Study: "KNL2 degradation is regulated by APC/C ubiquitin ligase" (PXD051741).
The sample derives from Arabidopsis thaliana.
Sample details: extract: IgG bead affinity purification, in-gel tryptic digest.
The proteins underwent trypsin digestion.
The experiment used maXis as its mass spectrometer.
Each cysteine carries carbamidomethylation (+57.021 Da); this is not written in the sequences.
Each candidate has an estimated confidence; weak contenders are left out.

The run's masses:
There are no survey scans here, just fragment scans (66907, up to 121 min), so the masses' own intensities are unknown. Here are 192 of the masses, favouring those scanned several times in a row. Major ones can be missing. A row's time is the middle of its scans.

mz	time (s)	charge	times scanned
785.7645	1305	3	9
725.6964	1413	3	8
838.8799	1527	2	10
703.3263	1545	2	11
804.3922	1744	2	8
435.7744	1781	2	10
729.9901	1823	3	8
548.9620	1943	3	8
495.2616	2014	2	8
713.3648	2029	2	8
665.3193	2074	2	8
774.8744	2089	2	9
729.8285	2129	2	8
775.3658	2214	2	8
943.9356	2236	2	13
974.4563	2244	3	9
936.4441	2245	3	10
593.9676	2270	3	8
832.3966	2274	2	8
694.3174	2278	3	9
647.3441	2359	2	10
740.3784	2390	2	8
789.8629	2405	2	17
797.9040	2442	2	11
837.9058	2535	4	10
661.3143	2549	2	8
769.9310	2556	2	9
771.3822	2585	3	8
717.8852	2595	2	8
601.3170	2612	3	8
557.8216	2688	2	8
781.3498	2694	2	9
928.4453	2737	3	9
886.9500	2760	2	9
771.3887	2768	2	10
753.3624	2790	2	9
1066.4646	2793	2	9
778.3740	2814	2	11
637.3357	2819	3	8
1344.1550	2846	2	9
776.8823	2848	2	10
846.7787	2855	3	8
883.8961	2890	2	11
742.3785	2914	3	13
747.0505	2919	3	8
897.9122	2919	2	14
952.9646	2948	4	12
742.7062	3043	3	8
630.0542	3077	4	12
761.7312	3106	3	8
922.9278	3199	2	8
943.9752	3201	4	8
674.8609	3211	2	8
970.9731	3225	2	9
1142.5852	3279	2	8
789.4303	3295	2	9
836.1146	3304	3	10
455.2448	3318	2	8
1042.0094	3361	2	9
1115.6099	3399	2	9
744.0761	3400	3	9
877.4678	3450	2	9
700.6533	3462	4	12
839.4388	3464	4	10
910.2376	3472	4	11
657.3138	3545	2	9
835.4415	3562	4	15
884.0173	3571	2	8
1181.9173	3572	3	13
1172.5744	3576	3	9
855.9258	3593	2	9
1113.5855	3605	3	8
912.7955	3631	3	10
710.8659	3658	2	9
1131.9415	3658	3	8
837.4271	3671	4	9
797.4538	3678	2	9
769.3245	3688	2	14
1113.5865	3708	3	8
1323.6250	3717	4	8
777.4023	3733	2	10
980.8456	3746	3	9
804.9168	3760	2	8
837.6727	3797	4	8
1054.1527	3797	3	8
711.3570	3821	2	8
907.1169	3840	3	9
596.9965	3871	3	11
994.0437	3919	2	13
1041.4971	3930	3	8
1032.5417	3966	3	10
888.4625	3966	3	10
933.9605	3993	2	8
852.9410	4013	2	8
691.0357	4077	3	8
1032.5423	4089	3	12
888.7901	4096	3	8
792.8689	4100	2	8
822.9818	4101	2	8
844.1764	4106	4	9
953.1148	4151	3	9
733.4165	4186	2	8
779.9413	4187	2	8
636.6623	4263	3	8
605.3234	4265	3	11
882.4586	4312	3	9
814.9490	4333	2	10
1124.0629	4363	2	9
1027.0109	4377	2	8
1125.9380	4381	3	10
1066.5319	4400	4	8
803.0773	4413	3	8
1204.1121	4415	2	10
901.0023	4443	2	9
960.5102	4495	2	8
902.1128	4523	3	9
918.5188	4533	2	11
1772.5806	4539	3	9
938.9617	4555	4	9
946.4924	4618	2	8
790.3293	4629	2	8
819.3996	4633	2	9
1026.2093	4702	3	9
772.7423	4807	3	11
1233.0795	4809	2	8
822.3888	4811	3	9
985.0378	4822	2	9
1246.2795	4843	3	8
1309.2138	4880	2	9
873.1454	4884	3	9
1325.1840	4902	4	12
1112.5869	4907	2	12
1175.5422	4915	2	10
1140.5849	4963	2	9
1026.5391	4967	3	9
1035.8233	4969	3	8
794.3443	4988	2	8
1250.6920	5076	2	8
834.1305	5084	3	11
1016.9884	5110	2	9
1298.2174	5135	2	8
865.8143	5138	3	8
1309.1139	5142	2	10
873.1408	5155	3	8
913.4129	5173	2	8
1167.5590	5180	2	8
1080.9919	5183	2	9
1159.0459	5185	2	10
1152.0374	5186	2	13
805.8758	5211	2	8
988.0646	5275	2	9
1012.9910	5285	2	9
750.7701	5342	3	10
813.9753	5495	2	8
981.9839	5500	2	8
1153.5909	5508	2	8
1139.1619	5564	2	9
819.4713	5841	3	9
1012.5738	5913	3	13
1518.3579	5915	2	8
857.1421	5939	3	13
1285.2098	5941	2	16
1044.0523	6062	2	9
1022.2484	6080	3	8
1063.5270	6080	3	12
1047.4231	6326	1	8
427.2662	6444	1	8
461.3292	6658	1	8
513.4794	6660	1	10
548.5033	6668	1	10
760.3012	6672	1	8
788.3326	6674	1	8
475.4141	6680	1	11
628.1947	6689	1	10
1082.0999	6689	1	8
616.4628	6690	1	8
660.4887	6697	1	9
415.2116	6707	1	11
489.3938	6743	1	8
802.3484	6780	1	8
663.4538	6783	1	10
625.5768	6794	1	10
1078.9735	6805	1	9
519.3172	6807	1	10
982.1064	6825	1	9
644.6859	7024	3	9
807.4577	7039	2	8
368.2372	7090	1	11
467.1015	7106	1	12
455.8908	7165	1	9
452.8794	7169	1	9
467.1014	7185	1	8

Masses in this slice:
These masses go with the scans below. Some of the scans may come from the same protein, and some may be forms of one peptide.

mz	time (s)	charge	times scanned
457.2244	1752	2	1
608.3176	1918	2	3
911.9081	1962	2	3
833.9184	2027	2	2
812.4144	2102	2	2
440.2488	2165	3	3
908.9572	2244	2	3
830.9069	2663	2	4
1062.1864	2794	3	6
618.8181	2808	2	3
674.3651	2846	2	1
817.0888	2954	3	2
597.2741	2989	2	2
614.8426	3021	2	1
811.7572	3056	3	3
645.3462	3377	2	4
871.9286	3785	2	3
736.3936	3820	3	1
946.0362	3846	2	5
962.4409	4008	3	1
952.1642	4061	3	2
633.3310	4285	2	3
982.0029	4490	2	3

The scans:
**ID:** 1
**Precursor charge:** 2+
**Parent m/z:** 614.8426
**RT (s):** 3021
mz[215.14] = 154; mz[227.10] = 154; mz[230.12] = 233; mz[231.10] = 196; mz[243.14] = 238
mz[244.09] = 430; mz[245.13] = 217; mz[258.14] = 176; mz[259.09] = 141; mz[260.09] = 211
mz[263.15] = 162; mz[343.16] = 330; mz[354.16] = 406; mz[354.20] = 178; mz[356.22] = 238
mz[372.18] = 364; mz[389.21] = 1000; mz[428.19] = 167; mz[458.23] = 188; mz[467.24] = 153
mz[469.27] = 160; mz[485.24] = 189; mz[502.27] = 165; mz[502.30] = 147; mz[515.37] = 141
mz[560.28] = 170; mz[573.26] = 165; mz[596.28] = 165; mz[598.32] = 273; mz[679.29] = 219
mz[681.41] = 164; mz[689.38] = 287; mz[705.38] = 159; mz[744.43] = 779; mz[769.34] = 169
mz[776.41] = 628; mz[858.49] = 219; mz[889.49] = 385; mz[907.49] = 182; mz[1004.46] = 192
Ions assigned: 389.21 [y3 +NQK]; 502.30 [y4 +I]; 744.43 [y6 +EL]; 259.09 [b2 +EE]; 372.18 [b3 +L]; 258.14 [y2-NH3]; 354.16 [b3-H2O]; 467.24 [b4-H2O]; 231.10 [a2]; 356.22 [internal ELI]
Peptide matches:
1. EELIELINQK 0.98

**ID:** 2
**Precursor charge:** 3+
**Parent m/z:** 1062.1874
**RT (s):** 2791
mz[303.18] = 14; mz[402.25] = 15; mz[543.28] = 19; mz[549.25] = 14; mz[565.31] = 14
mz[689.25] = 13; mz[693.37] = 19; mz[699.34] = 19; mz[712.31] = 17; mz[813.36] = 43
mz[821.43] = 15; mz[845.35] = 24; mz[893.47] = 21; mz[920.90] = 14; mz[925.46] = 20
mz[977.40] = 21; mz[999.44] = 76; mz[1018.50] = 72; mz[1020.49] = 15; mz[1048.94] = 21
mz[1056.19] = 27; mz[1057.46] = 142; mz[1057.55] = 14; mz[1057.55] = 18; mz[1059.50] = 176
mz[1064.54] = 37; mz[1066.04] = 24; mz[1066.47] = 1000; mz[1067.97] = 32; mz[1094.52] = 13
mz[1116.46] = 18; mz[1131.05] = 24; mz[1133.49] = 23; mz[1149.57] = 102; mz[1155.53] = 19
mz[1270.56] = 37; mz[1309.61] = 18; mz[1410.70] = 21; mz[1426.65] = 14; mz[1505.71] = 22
Ions assigned: 303.18 [y2 +QR]; 402.25 [y3 +V]; 565.31 [y4 +Y]; 693.37 [y5 +Q]; 821.43 [y6 +Q]; 1094.52 [y9 +SDA]; 1309.61 [y11 +SQ]; 1018.50 [y17(2+)]; 1131.05 [y19(2+) +PQ]; 699.34 [b6]; 1149.57 [b10]; 1056.19 [precursor-H2O(3+)]
Peptide matches:
1. TPFPQQPQPQPPQYLQSQSDAQQYVQR 0.90

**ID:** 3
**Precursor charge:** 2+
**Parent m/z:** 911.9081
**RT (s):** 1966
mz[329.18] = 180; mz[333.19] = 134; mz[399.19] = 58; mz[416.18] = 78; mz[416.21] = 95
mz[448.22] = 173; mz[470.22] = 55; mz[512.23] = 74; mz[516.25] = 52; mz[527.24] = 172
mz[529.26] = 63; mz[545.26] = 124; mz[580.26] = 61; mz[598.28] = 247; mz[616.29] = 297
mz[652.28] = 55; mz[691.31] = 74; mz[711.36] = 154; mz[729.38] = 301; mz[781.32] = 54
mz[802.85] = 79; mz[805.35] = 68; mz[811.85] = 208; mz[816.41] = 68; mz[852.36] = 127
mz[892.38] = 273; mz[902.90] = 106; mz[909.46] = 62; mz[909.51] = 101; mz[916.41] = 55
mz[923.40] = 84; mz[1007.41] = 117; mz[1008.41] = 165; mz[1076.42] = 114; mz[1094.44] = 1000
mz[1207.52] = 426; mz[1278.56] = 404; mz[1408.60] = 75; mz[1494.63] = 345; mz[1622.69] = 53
Ions assigned: 333.19 [y2 +WK]; 448.22 [y3 +D]; 691.31 [y5 +NE]; 805.35 [y6 +N]; 892.38 [y7 +S]; 1007.41 [y8 +D]; 1094.44 [y9 +S]; 1207.52 [y10 +I]; 1278.56 [y11 +A]; 1494.63 [y13 +SE]; 1622.69 [y14 +Q]; 811.85 [y14(2+)]; 329.18 [b3 +TVQ]; 416.21 [b4 +S]; 545.26 [b5 +E]; 616.29 [b6 +A]; 729.38 [b7 +I]; 816.41 [b8 +S]; 1076.42 [y9-H2O]; 802.85 [y14-H2O(2+)]; 399.19 [b4-NH3]; 527.24 [b5-H2O]; 598.28 [b6-H2O]; 711.36 [b7-H2O]; 902.90 [precursor-H2O(2+)]; 416.18 [internal QSEA]
Peptide matches:
1. TVQSEAISDSNNEDWK 0.99

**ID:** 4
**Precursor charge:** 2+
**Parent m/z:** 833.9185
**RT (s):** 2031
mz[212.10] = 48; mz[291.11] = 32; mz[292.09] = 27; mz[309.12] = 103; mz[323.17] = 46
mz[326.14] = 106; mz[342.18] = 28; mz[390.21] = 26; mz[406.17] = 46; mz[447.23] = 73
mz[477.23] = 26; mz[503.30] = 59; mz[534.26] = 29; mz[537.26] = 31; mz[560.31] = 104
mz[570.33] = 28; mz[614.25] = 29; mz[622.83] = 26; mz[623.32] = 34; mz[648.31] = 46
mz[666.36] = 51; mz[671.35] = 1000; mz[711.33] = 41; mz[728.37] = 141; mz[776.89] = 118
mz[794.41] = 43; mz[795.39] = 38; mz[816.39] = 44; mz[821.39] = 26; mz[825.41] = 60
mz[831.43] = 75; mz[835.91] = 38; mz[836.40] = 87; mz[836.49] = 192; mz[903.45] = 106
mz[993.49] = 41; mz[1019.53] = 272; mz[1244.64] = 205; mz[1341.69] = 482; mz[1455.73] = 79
Ions assigned: 390.21 [y3 +QSR]; 503.30 [y4 +L]; 666.36 [y5 +Y]; 794.41 [y6 +Q]; 1019.53 [y8 +PQ]; 1244.64 [y10 +PQ]; 622.83 [y10(2+)]; 1341.69 [y11 +P]; 671.35 [y11(2+)]; 1455.73 [y12 +N]; 728.37 [y12(2+)]; 776.89 [y13(2+) +P]; 212.10 [b2 +NP]; 326.14 [b3 +N]; 648.31 [b6 +PPQ]; 309.12 [b3-NH3]; 406.17 [b4-NH3]; 825.41 [precursor-NH3(2+)]; 323.17 [internal PPQ]; 623.32 [y10(2+) M+1]
Peptide matches:
1. NPNPPQPQQYLQSR 0.99

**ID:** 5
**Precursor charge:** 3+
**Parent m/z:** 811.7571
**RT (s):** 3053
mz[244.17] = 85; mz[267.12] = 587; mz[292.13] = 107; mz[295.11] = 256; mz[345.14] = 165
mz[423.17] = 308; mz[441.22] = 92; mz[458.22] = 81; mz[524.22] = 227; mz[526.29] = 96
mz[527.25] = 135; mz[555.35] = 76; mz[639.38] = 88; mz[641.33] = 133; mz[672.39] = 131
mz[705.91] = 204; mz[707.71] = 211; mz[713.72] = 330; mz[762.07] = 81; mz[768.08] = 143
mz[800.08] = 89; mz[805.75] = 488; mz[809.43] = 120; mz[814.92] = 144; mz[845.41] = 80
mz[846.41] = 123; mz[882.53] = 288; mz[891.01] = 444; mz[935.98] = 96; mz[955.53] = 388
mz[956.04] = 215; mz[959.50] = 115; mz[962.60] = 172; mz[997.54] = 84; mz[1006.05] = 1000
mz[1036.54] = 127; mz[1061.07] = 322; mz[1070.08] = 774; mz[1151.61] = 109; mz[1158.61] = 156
Ions assigned: 672.39 [y6]; 882.53 [y8 +PI]; 705.91 [y13(2+)]; 891.01 [y16(2+) +QEL]; 955.53 [y17(2+) +E]; 1006.05 [y18(2+) +T]; 1070.08 [y19(2+) +Q]; 713.72 [y19(3+)]; 1151.61 [y20(2+) +Y]; 768.08 [y20(3+)]; 295.11 [b2 +MY]; 423.17 [b3 +Q]; 524.22 [b4 +T]; 997.54 [y18-NH3(2+)]; 1061.07 [y19-H2O(2+)]; 267.12 [a2]; 805.75 [precursor-H2O(3+)]; 292.13 [internal YQ]; 526.29 [internal PSLID]
Peptide matches:
1. MYQTEQELGTEIKPIPSLIDK 0.90

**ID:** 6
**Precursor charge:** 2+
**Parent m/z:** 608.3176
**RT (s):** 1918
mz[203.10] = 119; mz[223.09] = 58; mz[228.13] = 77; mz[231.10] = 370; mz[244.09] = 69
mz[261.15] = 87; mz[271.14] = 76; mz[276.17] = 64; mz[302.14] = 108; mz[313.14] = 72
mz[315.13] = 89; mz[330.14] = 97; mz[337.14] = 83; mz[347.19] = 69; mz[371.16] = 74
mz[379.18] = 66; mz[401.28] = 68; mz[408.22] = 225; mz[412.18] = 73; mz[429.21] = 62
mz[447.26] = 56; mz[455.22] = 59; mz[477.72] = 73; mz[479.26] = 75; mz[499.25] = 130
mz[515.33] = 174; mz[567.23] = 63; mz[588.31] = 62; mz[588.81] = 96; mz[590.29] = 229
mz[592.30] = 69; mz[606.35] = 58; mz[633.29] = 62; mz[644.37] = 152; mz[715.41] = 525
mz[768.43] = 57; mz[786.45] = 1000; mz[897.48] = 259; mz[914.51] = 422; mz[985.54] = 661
Ions assigned: 401.28 [y3 +LIR]; 515.33 [y4 +N]; 644.37 [y5 +E]; 715.41 [y6 +A]; 786.45 [y7 +A]; 914.51 [y8 +Q]; 985.54 [y9 +A]; 231.10 [b2 +TE]; 302.14 [b3 +A]; 897.48 [y8-NH3]; 412.18 [b4-H2O]; 203.10 [a2]; 271.14 [internal AQA]; 315.13 [internal AEN]
Peptide matches:
1. TEAQAAENLIR 0.99

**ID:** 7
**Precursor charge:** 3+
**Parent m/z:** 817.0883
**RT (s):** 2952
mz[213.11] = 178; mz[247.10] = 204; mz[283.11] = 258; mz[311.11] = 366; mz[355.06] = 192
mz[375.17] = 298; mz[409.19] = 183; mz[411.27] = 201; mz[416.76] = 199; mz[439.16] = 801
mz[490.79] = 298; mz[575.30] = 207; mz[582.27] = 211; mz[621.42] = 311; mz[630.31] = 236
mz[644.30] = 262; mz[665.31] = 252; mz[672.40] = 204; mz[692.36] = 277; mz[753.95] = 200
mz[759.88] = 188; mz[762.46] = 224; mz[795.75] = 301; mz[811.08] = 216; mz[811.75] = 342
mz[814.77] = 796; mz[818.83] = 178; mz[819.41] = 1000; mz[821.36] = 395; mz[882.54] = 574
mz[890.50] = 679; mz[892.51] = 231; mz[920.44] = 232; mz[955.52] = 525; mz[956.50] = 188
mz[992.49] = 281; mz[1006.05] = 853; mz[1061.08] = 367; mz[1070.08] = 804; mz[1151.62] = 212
Compared with scan 5, the neutral mass is about 15.99 Da heavier. The peaks in common include that scan's y6, y8, y17(2+), y18(2+), y19(2+) and y20(2+). Shifted by that mass: that scan's b2 to 311.11, b3 to 439.16.
Ions assigned: 672.40 [y6]; 882.54 [y8 +PI]; 762.46 [y14(2+)]; 955.52 [y17(2+) +EQE]; 1006.05 [y18(2+) +T]; 1070.08 [y19(2+) +Q]; 1151.62 [y20(2+) +Y]; 311.11 [b2 +M(ox)Y]; 439.16 [b3 +Q]; 753.95 [y14-NH3(2+)]; 1061.08 [y19-H2O(2+)]; 375.17 [b3-CH4SO]; 283.11 [a2]; 795.75 [precursor-CH4SO(3+)]; 811.08 [precursor-H2O(3+)]
Peptide matches:
1. M(ox)YQTEQELGTEIKPIPSLIDK 0.90

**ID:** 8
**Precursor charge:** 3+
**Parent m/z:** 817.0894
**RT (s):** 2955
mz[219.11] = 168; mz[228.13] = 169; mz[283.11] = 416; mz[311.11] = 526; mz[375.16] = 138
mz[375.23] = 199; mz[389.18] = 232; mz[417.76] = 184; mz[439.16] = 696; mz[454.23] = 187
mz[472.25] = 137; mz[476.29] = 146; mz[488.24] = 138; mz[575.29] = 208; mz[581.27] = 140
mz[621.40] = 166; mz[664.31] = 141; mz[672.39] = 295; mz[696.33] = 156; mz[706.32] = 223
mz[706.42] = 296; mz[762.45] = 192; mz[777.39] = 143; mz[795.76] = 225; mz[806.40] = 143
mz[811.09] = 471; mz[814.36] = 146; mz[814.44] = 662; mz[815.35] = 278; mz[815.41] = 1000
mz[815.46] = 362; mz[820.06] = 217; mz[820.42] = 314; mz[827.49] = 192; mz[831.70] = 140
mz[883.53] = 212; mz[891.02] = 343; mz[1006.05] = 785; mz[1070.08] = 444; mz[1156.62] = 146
Same precursor as scan 7 and at about the same time. Shared peaks include scan 7's b2, b3, y6, y14(2+), y18(2+) and y19(2+).
Ions assigned: 375.23 [y3 +IDK]; 672.39 [y6 +PSL]; 762.45 [y14(2+)]; 891.02 [y16(2+) +QE]; 1006.05 [y18(2+) +TE]; 1070.08 [y19(2+) +Q]; 311.11 [b2 +M(ox)Y]; 439.16 [b3 +Q]; 375.16 [b3-CH4SO]; 283.11 [a2]; 795.76 [precursor-CH4SO(3+)]; 811.09 [precursor-H2O(3+)]; 621.40 [internal PIPSLI]
Peptide matches:
1. M(ox)YQTEQELGTEIKPIPSLIDK 0.90

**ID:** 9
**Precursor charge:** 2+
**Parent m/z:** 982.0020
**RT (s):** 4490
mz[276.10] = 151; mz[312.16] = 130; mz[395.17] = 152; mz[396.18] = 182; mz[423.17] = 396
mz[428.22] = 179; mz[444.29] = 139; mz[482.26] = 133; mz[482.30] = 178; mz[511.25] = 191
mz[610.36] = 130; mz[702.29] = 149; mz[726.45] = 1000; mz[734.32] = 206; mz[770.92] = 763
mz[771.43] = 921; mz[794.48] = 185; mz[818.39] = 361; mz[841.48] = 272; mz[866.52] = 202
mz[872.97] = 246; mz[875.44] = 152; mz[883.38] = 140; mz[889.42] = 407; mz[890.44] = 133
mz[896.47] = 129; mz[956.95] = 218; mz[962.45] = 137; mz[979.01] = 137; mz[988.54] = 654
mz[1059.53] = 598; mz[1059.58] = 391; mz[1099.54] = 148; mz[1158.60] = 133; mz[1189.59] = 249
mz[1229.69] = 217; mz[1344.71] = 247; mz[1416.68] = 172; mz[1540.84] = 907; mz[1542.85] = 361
Ions assigned: 726.45 [y6]; 841.48 [y7 +D]; 988.54 [y8 +F]; 1059.58 [y9 +A]; 1229.69 [y11 +GL]; 1344.71 [y12 +D]; 1540.84 [y14 +PV]; 770.92 [y14(2+)]; 872.97 [y16(2+) +GF]; 276.10 [b3 +SMG]; 423.17 [b4 +F]; 734.32 [b7 +PVD]; 395.17 [a4]; 312.16 [internal PVD]; 482.26 [internal PVDGL]; 771.43 [y14(2+) M+1]
Peptide matches:
1. SMGFPVDGLAFDPELVIR 0.99

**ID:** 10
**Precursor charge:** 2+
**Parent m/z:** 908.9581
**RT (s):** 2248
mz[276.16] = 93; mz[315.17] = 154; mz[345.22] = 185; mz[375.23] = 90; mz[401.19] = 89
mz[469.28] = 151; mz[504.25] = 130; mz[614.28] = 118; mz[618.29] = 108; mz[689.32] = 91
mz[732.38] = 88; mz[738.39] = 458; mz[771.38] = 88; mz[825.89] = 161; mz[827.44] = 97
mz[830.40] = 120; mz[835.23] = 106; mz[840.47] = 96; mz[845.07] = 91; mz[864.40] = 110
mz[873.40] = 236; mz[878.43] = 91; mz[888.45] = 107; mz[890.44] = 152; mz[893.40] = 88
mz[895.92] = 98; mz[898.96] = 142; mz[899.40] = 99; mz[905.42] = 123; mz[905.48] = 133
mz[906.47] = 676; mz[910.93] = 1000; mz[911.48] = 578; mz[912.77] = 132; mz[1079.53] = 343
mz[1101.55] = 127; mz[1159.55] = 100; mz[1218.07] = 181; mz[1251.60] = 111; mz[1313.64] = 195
Ions assigned: 276.16 [y2 +EK]; 375.23 [y3 +V]; 732.38 [y6 +IDE]; 1079.53 [y9 +PSY]; 469.28 [b4]; 738.39 [b7 +PGD]; 1313.64 [b12]; 771.38 [b14(2+) +EV]
Peptide matches:
1. RAQLPGDPSYIDEVEK 0.90

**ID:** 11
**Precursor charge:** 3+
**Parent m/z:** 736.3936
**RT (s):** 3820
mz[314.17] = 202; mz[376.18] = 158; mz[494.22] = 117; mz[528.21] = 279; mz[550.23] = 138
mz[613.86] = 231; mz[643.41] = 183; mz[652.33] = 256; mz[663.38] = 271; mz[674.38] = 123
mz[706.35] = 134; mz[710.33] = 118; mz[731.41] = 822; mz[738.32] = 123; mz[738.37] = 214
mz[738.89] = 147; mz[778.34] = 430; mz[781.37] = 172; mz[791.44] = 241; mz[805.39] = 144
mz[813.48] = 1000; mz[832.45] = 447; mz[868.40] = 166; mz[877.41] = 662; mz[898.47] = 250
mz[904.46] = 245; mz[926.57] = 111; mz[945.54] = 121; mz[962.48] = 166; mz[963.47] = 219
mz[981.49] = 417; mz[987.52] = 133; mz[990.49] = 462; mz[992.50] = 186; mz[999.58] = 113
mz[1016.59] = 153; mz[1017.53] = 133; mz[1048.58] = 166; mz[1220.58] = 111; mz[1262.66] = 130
Ions assigned: 674.38 [y6]; 731.41 [y7 +G]; 832.45 [y8 +T]; 945.54 [y9 +L]; 1016.59 [y10 +A]; 613.86 [y12(2+) +PI]; 652.33 [b6]; 781.37 [b7 +E]; 868.40 [b8 +S]; 981.49 [b9 +I]; 1262.66 [b12 +PIA]; 898.47 [y17-NH3(2+)]; 963.47 [b9-H2O]
Peptide matches:
1. PSPIQEESIPIALTGSDILAR 0.90

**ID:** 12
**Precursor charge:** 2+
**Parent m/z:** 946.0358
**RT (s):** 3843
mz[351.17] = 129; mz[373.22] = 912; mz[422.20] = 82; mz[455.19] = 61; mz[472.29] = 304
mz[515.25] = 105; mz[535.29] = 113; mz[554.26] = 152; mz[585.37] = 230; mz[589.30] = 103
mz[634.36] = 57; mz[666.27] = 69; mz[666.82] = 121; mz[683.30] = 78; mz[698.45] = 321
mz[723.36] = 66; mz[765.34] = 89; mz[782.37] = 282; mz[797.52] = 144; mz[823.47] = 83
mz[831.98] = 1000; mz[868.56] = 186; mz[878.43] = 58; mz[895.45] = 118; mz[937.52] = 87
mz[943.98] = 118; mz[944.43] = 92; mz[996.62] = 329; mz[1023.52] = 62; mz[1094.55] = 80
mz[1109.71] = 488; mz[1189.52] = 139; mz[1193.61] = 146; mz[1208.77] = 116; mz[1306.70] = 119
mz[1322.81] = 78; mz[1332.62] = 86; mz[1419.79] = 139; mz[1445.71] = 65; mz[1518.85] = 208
Ions assigned: 373.22 [y3 +PTR]; 472.29 [y4 +V]; 585.37 [y5 +L]; 698.45 [y6 +I]; 797.52 [y7 +V]; 868.56 [y8 +A]; 996.62 [y9 +Q]; 1109.71 [y10 +I]; 1208.77 [y11 +V]; 1322.81 [y12 +N]; 831.98 [y15(2+) +PEN]; 683.30 [b6]; 782.37 [b7 +V]; 895.45 [b8 +I]; 1023.52 [b9 +Q]; 1094.55 [b10 +A]; 1193.61 [b11 +V]; 1306.70 [b12 +I]; 1419.79 [b13 +L]; 1518.85 [b14 +V]; 823.47 [y15-NH3(2+)]; 666.27 [b6-NH3]; 765.34 [b7-NH3]; 878.43 [b8-NH3]; 937.52 [precursor-NH3(2+)]; 455.19 [internal PENN]; 554.26 [internal PENNV]
Peptide matches:
1. IDPENNVIQAVILVPTR 0.99

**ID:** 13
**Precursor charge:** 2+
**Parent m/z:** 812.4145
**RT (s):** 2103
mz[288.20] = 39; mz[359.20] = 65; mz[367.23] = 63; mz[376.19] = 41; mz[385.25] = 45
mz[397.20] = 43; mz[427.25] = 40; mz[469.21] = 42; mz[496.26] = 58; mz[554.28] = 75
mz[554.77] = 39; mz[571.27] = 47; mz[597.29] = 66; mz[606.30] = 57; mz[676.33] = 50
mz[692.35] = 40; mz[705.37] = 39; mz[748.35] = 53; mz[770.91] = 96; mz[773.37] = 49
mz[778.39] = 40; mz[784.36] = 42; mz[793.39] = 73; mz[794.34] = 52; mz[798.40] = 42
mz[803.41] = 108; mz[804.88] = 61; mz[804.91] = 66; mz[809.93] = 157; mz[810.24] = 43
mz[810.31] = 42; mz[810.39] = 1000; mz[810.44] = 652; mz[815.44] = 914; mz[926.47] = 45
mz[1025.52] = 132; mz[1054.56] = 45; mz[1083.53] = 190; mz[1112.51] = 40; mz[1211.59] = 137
Ions assigned: 359.20 [y3 +SPR]; 496.26 [y4 +H]; 1083.53 [y10]; 1211.59 [y11 +Q]; 606.30 [y11(2+)]; 597.29 [y11-H2O(2+)]; 803.41 [precursor-H2O(2+)]
Peptide matches:
1. ELGIQGPFSAQHSPR 0.90

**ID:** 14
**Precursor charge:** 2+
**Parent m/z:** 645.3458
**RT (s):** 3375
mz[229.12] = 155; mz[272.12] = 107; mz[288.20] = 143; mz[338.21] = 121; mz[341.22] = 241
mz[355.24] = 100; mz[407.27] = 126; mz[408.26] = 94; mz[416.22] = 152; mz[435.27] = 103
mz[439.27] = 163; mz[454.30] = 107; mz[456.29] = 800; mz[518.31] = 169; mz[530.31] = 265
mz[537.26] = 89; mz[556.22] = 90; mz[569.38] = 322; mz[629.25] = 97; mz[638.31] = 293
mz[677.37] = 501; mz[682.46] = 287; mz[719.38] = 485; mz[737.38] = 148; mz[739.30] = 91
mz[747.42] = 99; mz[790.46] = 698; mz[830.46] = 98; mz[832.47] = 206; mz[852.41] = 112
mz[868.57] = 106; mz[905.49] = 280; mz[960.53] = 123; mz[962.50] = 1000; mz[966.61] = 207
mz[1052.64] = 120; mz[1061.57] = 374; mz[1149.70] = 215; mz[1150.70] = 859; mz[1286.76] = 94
Ions assigned: 288.20 [y2 +LR]; 530.31 [y4 +NQ]; 677.37 [y5 +F]; 790.46 [y6 +L]; 905.49 [y7 +D]; 962.50 [y8 +G]; 1061.57 [y9 +V]; 229.12 [b2 +EV]; 272.12 [internal VGD]
Peptide matches:
1. EVVGDLFNQLR 0.99

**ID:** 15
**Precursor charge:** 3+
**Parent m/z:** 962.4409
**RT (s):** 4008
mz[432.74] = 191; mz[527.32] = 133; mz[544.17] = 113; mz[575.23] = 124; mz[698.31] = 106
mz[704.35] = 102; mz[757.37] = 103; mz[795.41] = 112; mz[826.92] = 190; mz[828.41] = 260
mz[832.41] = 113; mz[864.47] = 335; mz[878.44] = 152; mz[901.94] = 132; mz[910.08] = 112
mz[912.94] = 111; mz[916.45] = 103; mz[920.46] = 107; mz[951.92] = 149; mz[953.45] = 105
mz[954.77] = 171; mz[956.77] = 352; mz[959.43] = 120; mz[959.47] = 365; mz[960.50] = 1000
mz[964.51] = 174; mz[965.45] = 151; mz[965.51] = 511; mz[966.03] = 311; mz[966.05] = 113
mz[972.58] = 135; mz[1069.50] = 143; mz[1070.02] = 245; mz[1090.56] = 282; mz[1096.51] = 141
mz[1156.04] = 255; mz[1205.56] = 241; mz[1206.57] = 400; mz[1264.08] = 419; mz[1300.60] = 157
Ions assigned: 912.94 [y15(2+)]; 1070.02 [y17(2+) +WQ]; 1156.04 [y19(2+) +GD]; 1206.57 [y20(2+) +T]; 1264.08 [y21(2+) +D]; 575.23 [b6]; 956.77 [precursor-NH3(3+)]
Peptide matches:
1. GTEADTGDWQAFQTFLLQDADRDER 0.60
2. something else 0.40

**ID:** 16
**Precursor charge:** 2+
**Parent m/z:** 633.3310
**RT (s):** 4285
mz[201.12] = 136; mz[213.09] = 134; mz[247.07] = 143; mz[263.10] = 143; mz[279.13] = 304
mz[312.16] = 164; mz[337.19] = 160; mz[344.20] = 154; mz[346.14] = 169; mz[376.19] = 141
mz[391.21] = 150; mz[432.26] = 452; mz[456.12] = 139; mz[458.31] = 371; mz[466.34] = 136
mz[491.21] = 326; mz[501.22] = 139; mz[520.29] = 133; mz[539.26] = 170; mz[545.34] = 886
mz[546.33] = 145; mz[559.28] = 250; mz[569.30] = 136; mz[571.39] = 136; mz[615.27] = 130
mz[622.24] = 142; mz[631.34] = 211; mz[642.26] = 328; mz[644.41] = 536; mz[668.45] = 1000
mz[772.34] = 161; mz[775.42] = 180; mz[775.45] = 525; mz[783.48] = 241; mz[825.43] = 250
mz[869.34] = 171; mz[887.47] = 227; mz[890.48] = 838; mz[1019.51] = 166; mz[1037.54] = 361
Ions assigned: 432.26 [y4]; 545.34 [y5 +I]; 644.41 [y6 +V]; 775.45 [y7 +M]; 890.48 [y8 +D]; 1037.54 [y9 +F]; 376.19 [b3 +DLF]; 491.21 [b4 +D]; 201.12 [a2]; 247.07 [internal DM]; 263.10 [internal FD]; 346.14 [internal DMV]
Peptide matches:
1. DLFDMVIVSAR 0.99

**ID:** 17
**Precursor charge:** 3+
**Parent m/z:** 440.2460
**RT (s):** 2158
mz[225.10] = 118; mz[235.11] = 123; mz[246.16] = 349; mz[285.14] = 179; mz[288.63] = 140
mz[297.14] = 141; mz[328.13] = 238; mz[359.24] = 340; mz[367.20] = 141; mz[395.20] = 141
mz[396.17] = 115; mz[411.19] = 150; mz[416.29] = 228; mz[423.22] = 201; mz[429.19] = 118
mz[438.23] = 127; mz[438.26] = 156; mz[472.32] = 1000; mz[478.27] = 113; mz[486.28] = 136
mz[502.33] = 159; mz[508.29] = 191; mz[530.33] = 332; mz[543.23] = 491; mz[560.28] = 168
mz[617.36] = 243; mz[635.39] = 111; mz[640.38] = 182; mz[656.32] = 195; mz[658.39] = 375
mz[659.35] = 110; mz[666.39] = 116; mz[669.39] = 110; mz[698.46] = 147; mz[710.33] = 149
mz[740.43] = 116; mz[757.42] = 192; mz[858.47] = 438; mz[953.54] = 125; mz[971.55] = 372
Ions assigned: none made
Peptide matches: not identified

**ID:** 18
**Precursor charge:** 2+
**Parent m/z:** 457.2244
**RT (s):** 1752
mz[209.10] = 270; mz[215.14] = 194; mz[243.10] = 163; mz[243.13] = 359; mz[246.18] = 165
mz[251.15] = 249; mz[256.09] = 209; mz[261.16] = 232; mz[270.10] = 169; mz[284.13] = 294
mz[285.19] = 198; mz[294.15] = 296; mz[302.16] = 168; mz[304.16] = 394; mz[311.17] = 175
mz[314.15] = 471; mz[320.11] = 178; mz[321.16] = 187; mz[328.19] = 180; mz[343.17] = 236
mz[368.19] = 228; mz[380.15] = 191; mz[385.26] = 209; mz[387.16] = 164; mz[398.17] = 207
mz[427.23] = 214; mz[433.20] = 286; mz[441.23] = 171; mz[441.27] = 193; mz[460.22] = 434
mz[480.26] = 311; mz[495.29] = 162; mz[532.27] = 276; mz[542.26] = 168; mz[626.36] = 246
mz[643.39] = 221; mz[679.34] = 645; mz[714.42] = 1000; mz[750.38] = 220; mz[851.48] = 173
Ions assigned: 304.16 [y2 +ER]; 433.20 [y3 +E]; 532.27 [y4 +V]; 679.34 [y5 +F]; 750.38 [y6 +A]
Peptide matches:
1. YAFVEER 0.99

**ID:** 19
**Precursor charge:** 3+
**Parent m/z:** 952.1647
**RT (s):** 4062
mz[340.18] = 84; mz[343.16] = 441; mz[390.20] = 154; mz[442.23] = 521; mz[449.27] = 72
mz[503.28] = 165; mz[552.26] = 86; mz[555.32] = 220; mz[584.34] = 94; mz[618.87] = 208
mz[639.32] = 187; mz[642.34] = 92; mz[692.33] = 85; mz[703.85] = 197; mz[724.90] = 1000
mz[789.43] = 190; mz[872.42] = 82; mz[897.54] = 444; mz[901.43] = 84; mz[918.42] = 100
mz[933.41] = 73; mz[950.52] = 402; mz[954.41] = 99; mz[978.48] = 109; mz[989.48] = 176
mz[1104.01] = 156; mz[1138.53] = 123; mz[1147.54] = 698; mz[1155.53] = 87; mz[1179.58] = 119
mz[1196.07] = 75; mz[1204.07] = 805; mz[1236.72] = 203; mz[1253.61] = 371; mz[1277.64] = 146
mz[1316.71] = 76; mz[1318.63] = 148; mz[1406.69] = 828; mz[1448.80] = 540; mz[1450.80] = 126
Ions assigned: 390.20 [y3 +DQK]; 503.28 [y4 +L]; 897.54 [y8]; 449.27 [y8(2+)]; 1236.72 [y11 +PEL]; 618.87 [y11(2+)]; 1448.80 [y13 +PD]; 724.90 [y13(2+)]; 789.43 [y14(2+) +E]; 692.33 [b6]; 918.42 [b8 +PE]; 1277.64 [b11 +LFV]; 639.32 [b11(2+)]; 1406.69 [b12 +E]; 703.85 [b12(2+)]; 442.23 [internal SKPE]; 552.26 [internal PDPEL]
Peptide matches:
1. SEIM(ox)SKPELFVEPDPELPLALLDQK 0.90

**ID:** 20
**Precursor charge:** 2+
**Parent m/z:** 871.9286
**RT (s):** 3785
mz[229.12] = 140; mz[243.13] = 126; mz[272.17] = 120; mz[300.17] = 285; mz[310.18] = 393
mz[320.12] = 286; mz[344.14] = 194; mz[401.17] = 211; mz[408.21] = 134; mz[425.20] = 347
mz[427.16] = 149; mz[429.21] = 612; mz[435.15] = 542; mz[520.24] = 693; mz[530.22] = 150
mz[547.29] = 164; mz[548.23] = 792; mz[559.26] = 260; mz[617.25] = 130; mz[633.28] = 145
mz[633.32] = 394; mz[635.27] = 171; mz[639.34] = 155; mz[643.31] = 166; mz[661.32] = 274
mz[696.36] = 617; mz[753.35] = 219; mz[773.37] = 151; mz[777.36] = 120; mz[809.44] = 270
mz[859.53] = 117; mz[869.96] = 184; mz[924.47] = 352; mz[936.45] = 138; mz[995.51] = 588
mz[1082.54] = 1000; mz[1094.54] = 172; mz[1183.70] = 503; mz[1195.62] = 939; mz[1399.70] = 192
Ions assigned: 310.18 [y2 +YK]; 425.20 [y3 +D]; 639.34 [y5 +TL]; 696.36 [y6 +G]; 809.44 [y7 +L]; 924.47 [y8 +D]; 995.51 [y9 +A]; 1082.54 [y10 +S]; 1195.62 [y11 +I]; 1399.70 [y13 +GF]; 229.12 [b2 +LD]; 344.14 [b3 +D]; 401.17 [b4 +G]; 548.23 [b5 +F]; 661.32 [b6 +I]; 530.22 [b5-H2O]; 643.31 [b6-H2O]; 520.24 [a5]; 633.32 [a6]; 320.12 [internal DGF]; 435.15 [internal DDGF]
Peptide matches:
1. LDDGFISADLGTLDYK 0.99

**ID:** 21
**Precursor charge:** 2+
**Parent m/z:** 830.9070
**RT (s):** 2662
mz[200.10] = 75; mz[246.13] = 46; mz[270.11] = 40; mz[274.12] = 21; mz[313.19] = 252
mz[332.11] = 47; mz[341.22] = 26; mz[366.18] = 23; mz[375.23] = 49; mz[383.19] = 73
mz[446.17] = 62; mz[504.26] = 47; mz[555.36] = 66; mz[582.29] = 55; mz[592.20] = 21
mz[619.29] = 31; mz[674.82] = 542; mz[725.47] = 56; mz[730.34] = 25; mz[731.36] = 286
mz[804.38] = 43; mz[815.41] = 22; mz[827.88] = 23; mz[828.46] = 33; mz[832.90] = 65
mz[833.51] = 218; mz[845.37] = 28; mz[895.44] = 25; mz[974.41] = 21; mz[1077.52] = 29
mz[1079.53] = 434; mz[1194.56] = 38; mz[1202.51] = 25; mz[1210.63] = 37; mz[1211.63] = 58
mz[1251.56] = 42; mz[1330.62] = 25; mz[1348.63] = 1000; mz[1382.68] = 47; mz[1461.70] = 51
Relative to scan 10, this peptide measures about 156.10 Da lighter. The peaks in common include that scan's y3 and y9. Moved by the same mass: scan 10's b4 to 313.19 (b3 here), b7 to 582.29 (b6 here).
Ions assigned: 375.23 [y3 +VEK]; 504.26 [y4 +E]; 619.29 [y5 +D]; 895.44 [y7 +YI]; 1079.53 [y9 +PS]; 1194.56 [y10 +D]; 1251.56 [y11 +G]; 1348.63 [y12 +P]; 674.82 [y12(2+)]; 1461.70 [y13 +L]; 731.36 [y13(2+)]; 200.10 [b2 +AQ]; 313.19 [b3 +L]; 582.29 [b6 +PGD]; 1330.62 [y12-H2O]; 270.11 [internal PGD]; 383.19 [internal LPGD]
Peptide matches:
1. AQLPGDPSYIDEVEK 0.99

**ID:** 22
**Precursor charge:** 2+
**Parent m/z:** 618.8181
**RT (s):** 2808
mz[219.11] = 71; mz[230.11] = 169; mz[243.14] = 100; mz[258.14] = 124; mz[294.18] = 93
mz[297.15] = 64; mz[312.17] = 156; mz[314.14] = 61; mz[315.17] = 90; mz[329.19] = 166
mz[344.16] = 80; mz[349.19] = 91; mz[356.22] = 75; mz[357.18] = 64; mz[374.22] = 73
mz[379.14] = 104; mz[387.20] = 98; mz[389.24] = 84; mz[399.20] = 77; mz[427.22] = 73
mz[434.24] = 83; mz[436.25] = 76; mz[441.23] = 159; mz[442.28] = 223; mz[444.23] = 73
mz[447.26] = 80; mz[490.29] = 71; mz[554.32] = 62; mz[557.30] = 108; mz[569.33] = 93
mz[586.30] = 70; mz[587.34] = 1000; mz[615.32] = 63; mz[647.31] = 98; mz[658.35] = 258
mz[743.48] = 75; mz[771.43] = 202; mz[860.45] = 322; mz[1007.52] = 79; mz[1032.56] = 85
Ions assigned: 389.24 [y3 +LEK]; 490.29 [y4 +T]; 587.34 [y5 +P]; 294.18 [y5(2+)]; 860.45 [y7 +CI]; 1007.52 [y8 +F]; 230.11 [b3 +TGA]; 258.14 [y2-H2O]; 569.33 [y5-H2O]; 379.14 [internal AFC]; 441.23 [internal PTLE]
Peptide matches:
1. TGAFCIPTLEK 0.99

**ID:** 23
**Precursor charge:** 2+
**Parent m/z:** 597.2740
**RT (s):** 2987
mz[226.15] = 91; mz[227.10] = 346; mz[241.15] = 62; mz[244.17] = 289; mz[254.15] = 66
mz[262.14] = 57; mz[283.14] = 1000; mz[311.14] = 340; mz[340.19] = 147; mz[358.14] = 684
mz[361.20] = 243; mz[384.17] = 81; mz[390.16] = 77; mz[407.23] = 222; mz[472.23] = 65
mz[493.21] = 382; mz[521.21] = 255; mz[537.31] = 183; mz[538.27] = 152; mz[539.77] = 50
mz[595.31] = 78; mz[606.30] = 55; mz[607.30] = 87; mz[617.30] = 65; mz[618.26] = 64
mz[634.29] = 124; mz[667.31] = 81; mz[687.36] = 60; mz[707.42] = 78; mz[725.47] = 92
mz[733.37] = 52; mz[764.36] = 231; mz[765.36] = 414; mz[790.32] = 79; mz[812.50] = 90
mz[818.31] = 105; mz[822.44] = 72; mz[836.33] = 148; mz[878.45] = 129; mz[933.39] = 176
Ions assigned: 361.20 [y2 +WR]; 836.33 [y6]; 933.39 [y7 +P]; 818.31 [y6-H2O]
Peptide matches:
1. FLPNDMDWR 0.90

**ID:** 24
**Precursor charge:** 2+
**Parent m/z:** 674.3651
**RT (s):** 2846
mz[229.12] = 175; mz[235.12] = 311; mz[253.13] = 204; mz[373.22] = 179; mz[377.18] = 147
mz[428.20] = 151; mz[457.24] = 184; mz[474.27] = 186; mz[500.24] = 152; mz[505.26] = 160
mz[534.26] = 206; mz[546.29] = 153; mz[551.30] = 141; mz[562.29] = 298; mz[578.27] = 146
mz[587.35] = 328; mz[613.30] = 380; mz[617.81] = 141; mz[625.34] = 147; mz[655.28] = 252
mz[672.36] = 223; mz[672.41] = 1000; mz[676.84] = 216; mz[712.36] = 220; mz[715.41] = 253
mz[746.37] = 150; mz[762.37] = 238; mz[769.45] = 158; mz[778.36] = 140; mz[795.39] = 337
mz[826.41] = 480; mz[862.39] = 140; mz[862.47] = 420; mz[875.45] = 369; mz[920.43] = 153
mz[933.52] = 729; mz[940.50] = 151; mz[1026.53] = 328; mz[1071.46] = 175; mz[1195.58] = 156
Ions assigned: 373.22 [y3 +PTR]; 474.27 [y4 +T]; 587.35 [y5 +L]; 715.41 [y6 +Q]; 862.47 [y7 +F]; 933.52 [y8 +A]; 229.12 [b2 +LD]; 457.24 [y4-NH3]; 551.30 [y10-H2O(2+)]
Peptide matches:
1. LDSVAFQLTPTR 0.99

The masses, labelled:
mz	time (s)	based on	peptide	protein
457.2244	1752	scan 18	YAFVEER	RH6 (or a close relative)
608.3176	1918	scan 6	TEAQAAENLIR	5'-nucleotidase domain-containing protein 4 (A0A654G9M2)
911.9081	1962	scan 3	TVQSEAISDSNNEDWK	RH6
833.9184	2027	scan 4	NPNPPQPQQYLQSR	RH6
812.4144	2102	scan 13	ELGIQGPFSAQHSPR	5'-nucleotidase domain-containing protein 4 (A0A654G9M2)
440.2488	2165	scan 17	not assigned	-
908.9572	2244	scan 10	RAQLPGDPSYIDEVEK	RH6
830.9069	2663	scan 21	AQLPGDPSYIDEVEK	RH6
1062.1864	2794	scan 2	TPFPQQPQPQPPQYLQSQSDAQQYVQR	RH6
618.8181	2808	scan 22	TGAFCIPTLEK	RH6
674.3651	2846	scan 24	LDSVAFQLTPTR	non-specific serine/threonine protein kinase (A0A7G2FDB0)
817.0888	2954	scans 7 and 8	M(ox)YQTEQELGTEIKPIPSLIDK	RH6
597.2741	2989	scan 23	FLPNDMDWR	5'-nucleotidase domain-containing protein 4 (A0A654G9M2)
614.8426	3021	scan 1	EELIELINQK	5'-nucleotidase domain-containing protein 4 (A0A654G9M2)
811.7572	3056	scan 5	MYQTEQELGTEIKPIPSLIDK	RH6
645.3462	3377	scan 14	EVVGDLFNQLR	5'-nucleotidase domain-containing protein 4 (A0A654G9M2)
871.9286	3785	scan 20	LDDGFISADLGTLDYK	5'-nucleotidase domain-containing protein 4 (A0A654G9M2)
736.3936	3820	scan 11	PSPIQEESIPIALTGSDILAR	RH6 (or a close relative)
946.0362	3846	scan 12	IDPENNVIQAVILVPTR	RH6
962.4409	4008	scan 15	GTEADTGDWQAFQTFLLQDADRDER (uncertain)	non-specific serine/threonine protein kinase (A0A7G2FDB0), if the peptide is right
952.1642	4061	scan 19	SEIM(ox)SKPELFVEPDPELPLALLDQK	5'-nucleotidase domain-containing protein 4 (A0A654G9M2)
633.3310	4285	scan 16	DLFDMVIVSAR	5'-nucleotidase domain-containing protein 4 (A0A654G9M2)
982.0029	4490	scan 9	SMGFPVDGLAFDPELVIR	5'-nucleotidase domain-containing protein 4 (A0A654G9M2)

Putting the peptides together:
- Scans 1, 6, 9, 13, 14, 16, 19, 20 and 23: 9 peptides of 5'-nucleotidase domain-containing protein 4 (AN1_LOCUS25143, A0A654G9M2). These scans cover residues 138-163, 209-226, 300-315, 336-360, 388-407 and 503-523 of its 642 residues.
- Scans 2, 3, 4, 5, 7, 8, 10, 11, 12, 18, 21 and 22: 10 peptides of DEAD-box ATP-dependent RNA helicase 6 (RH6, Q94BV4). These scans cover residues 30-70, 100-131, 177-197, 205-232, 370-376 and 503-523 of its 528 residues. 2 of the peptides could also come from a close relative.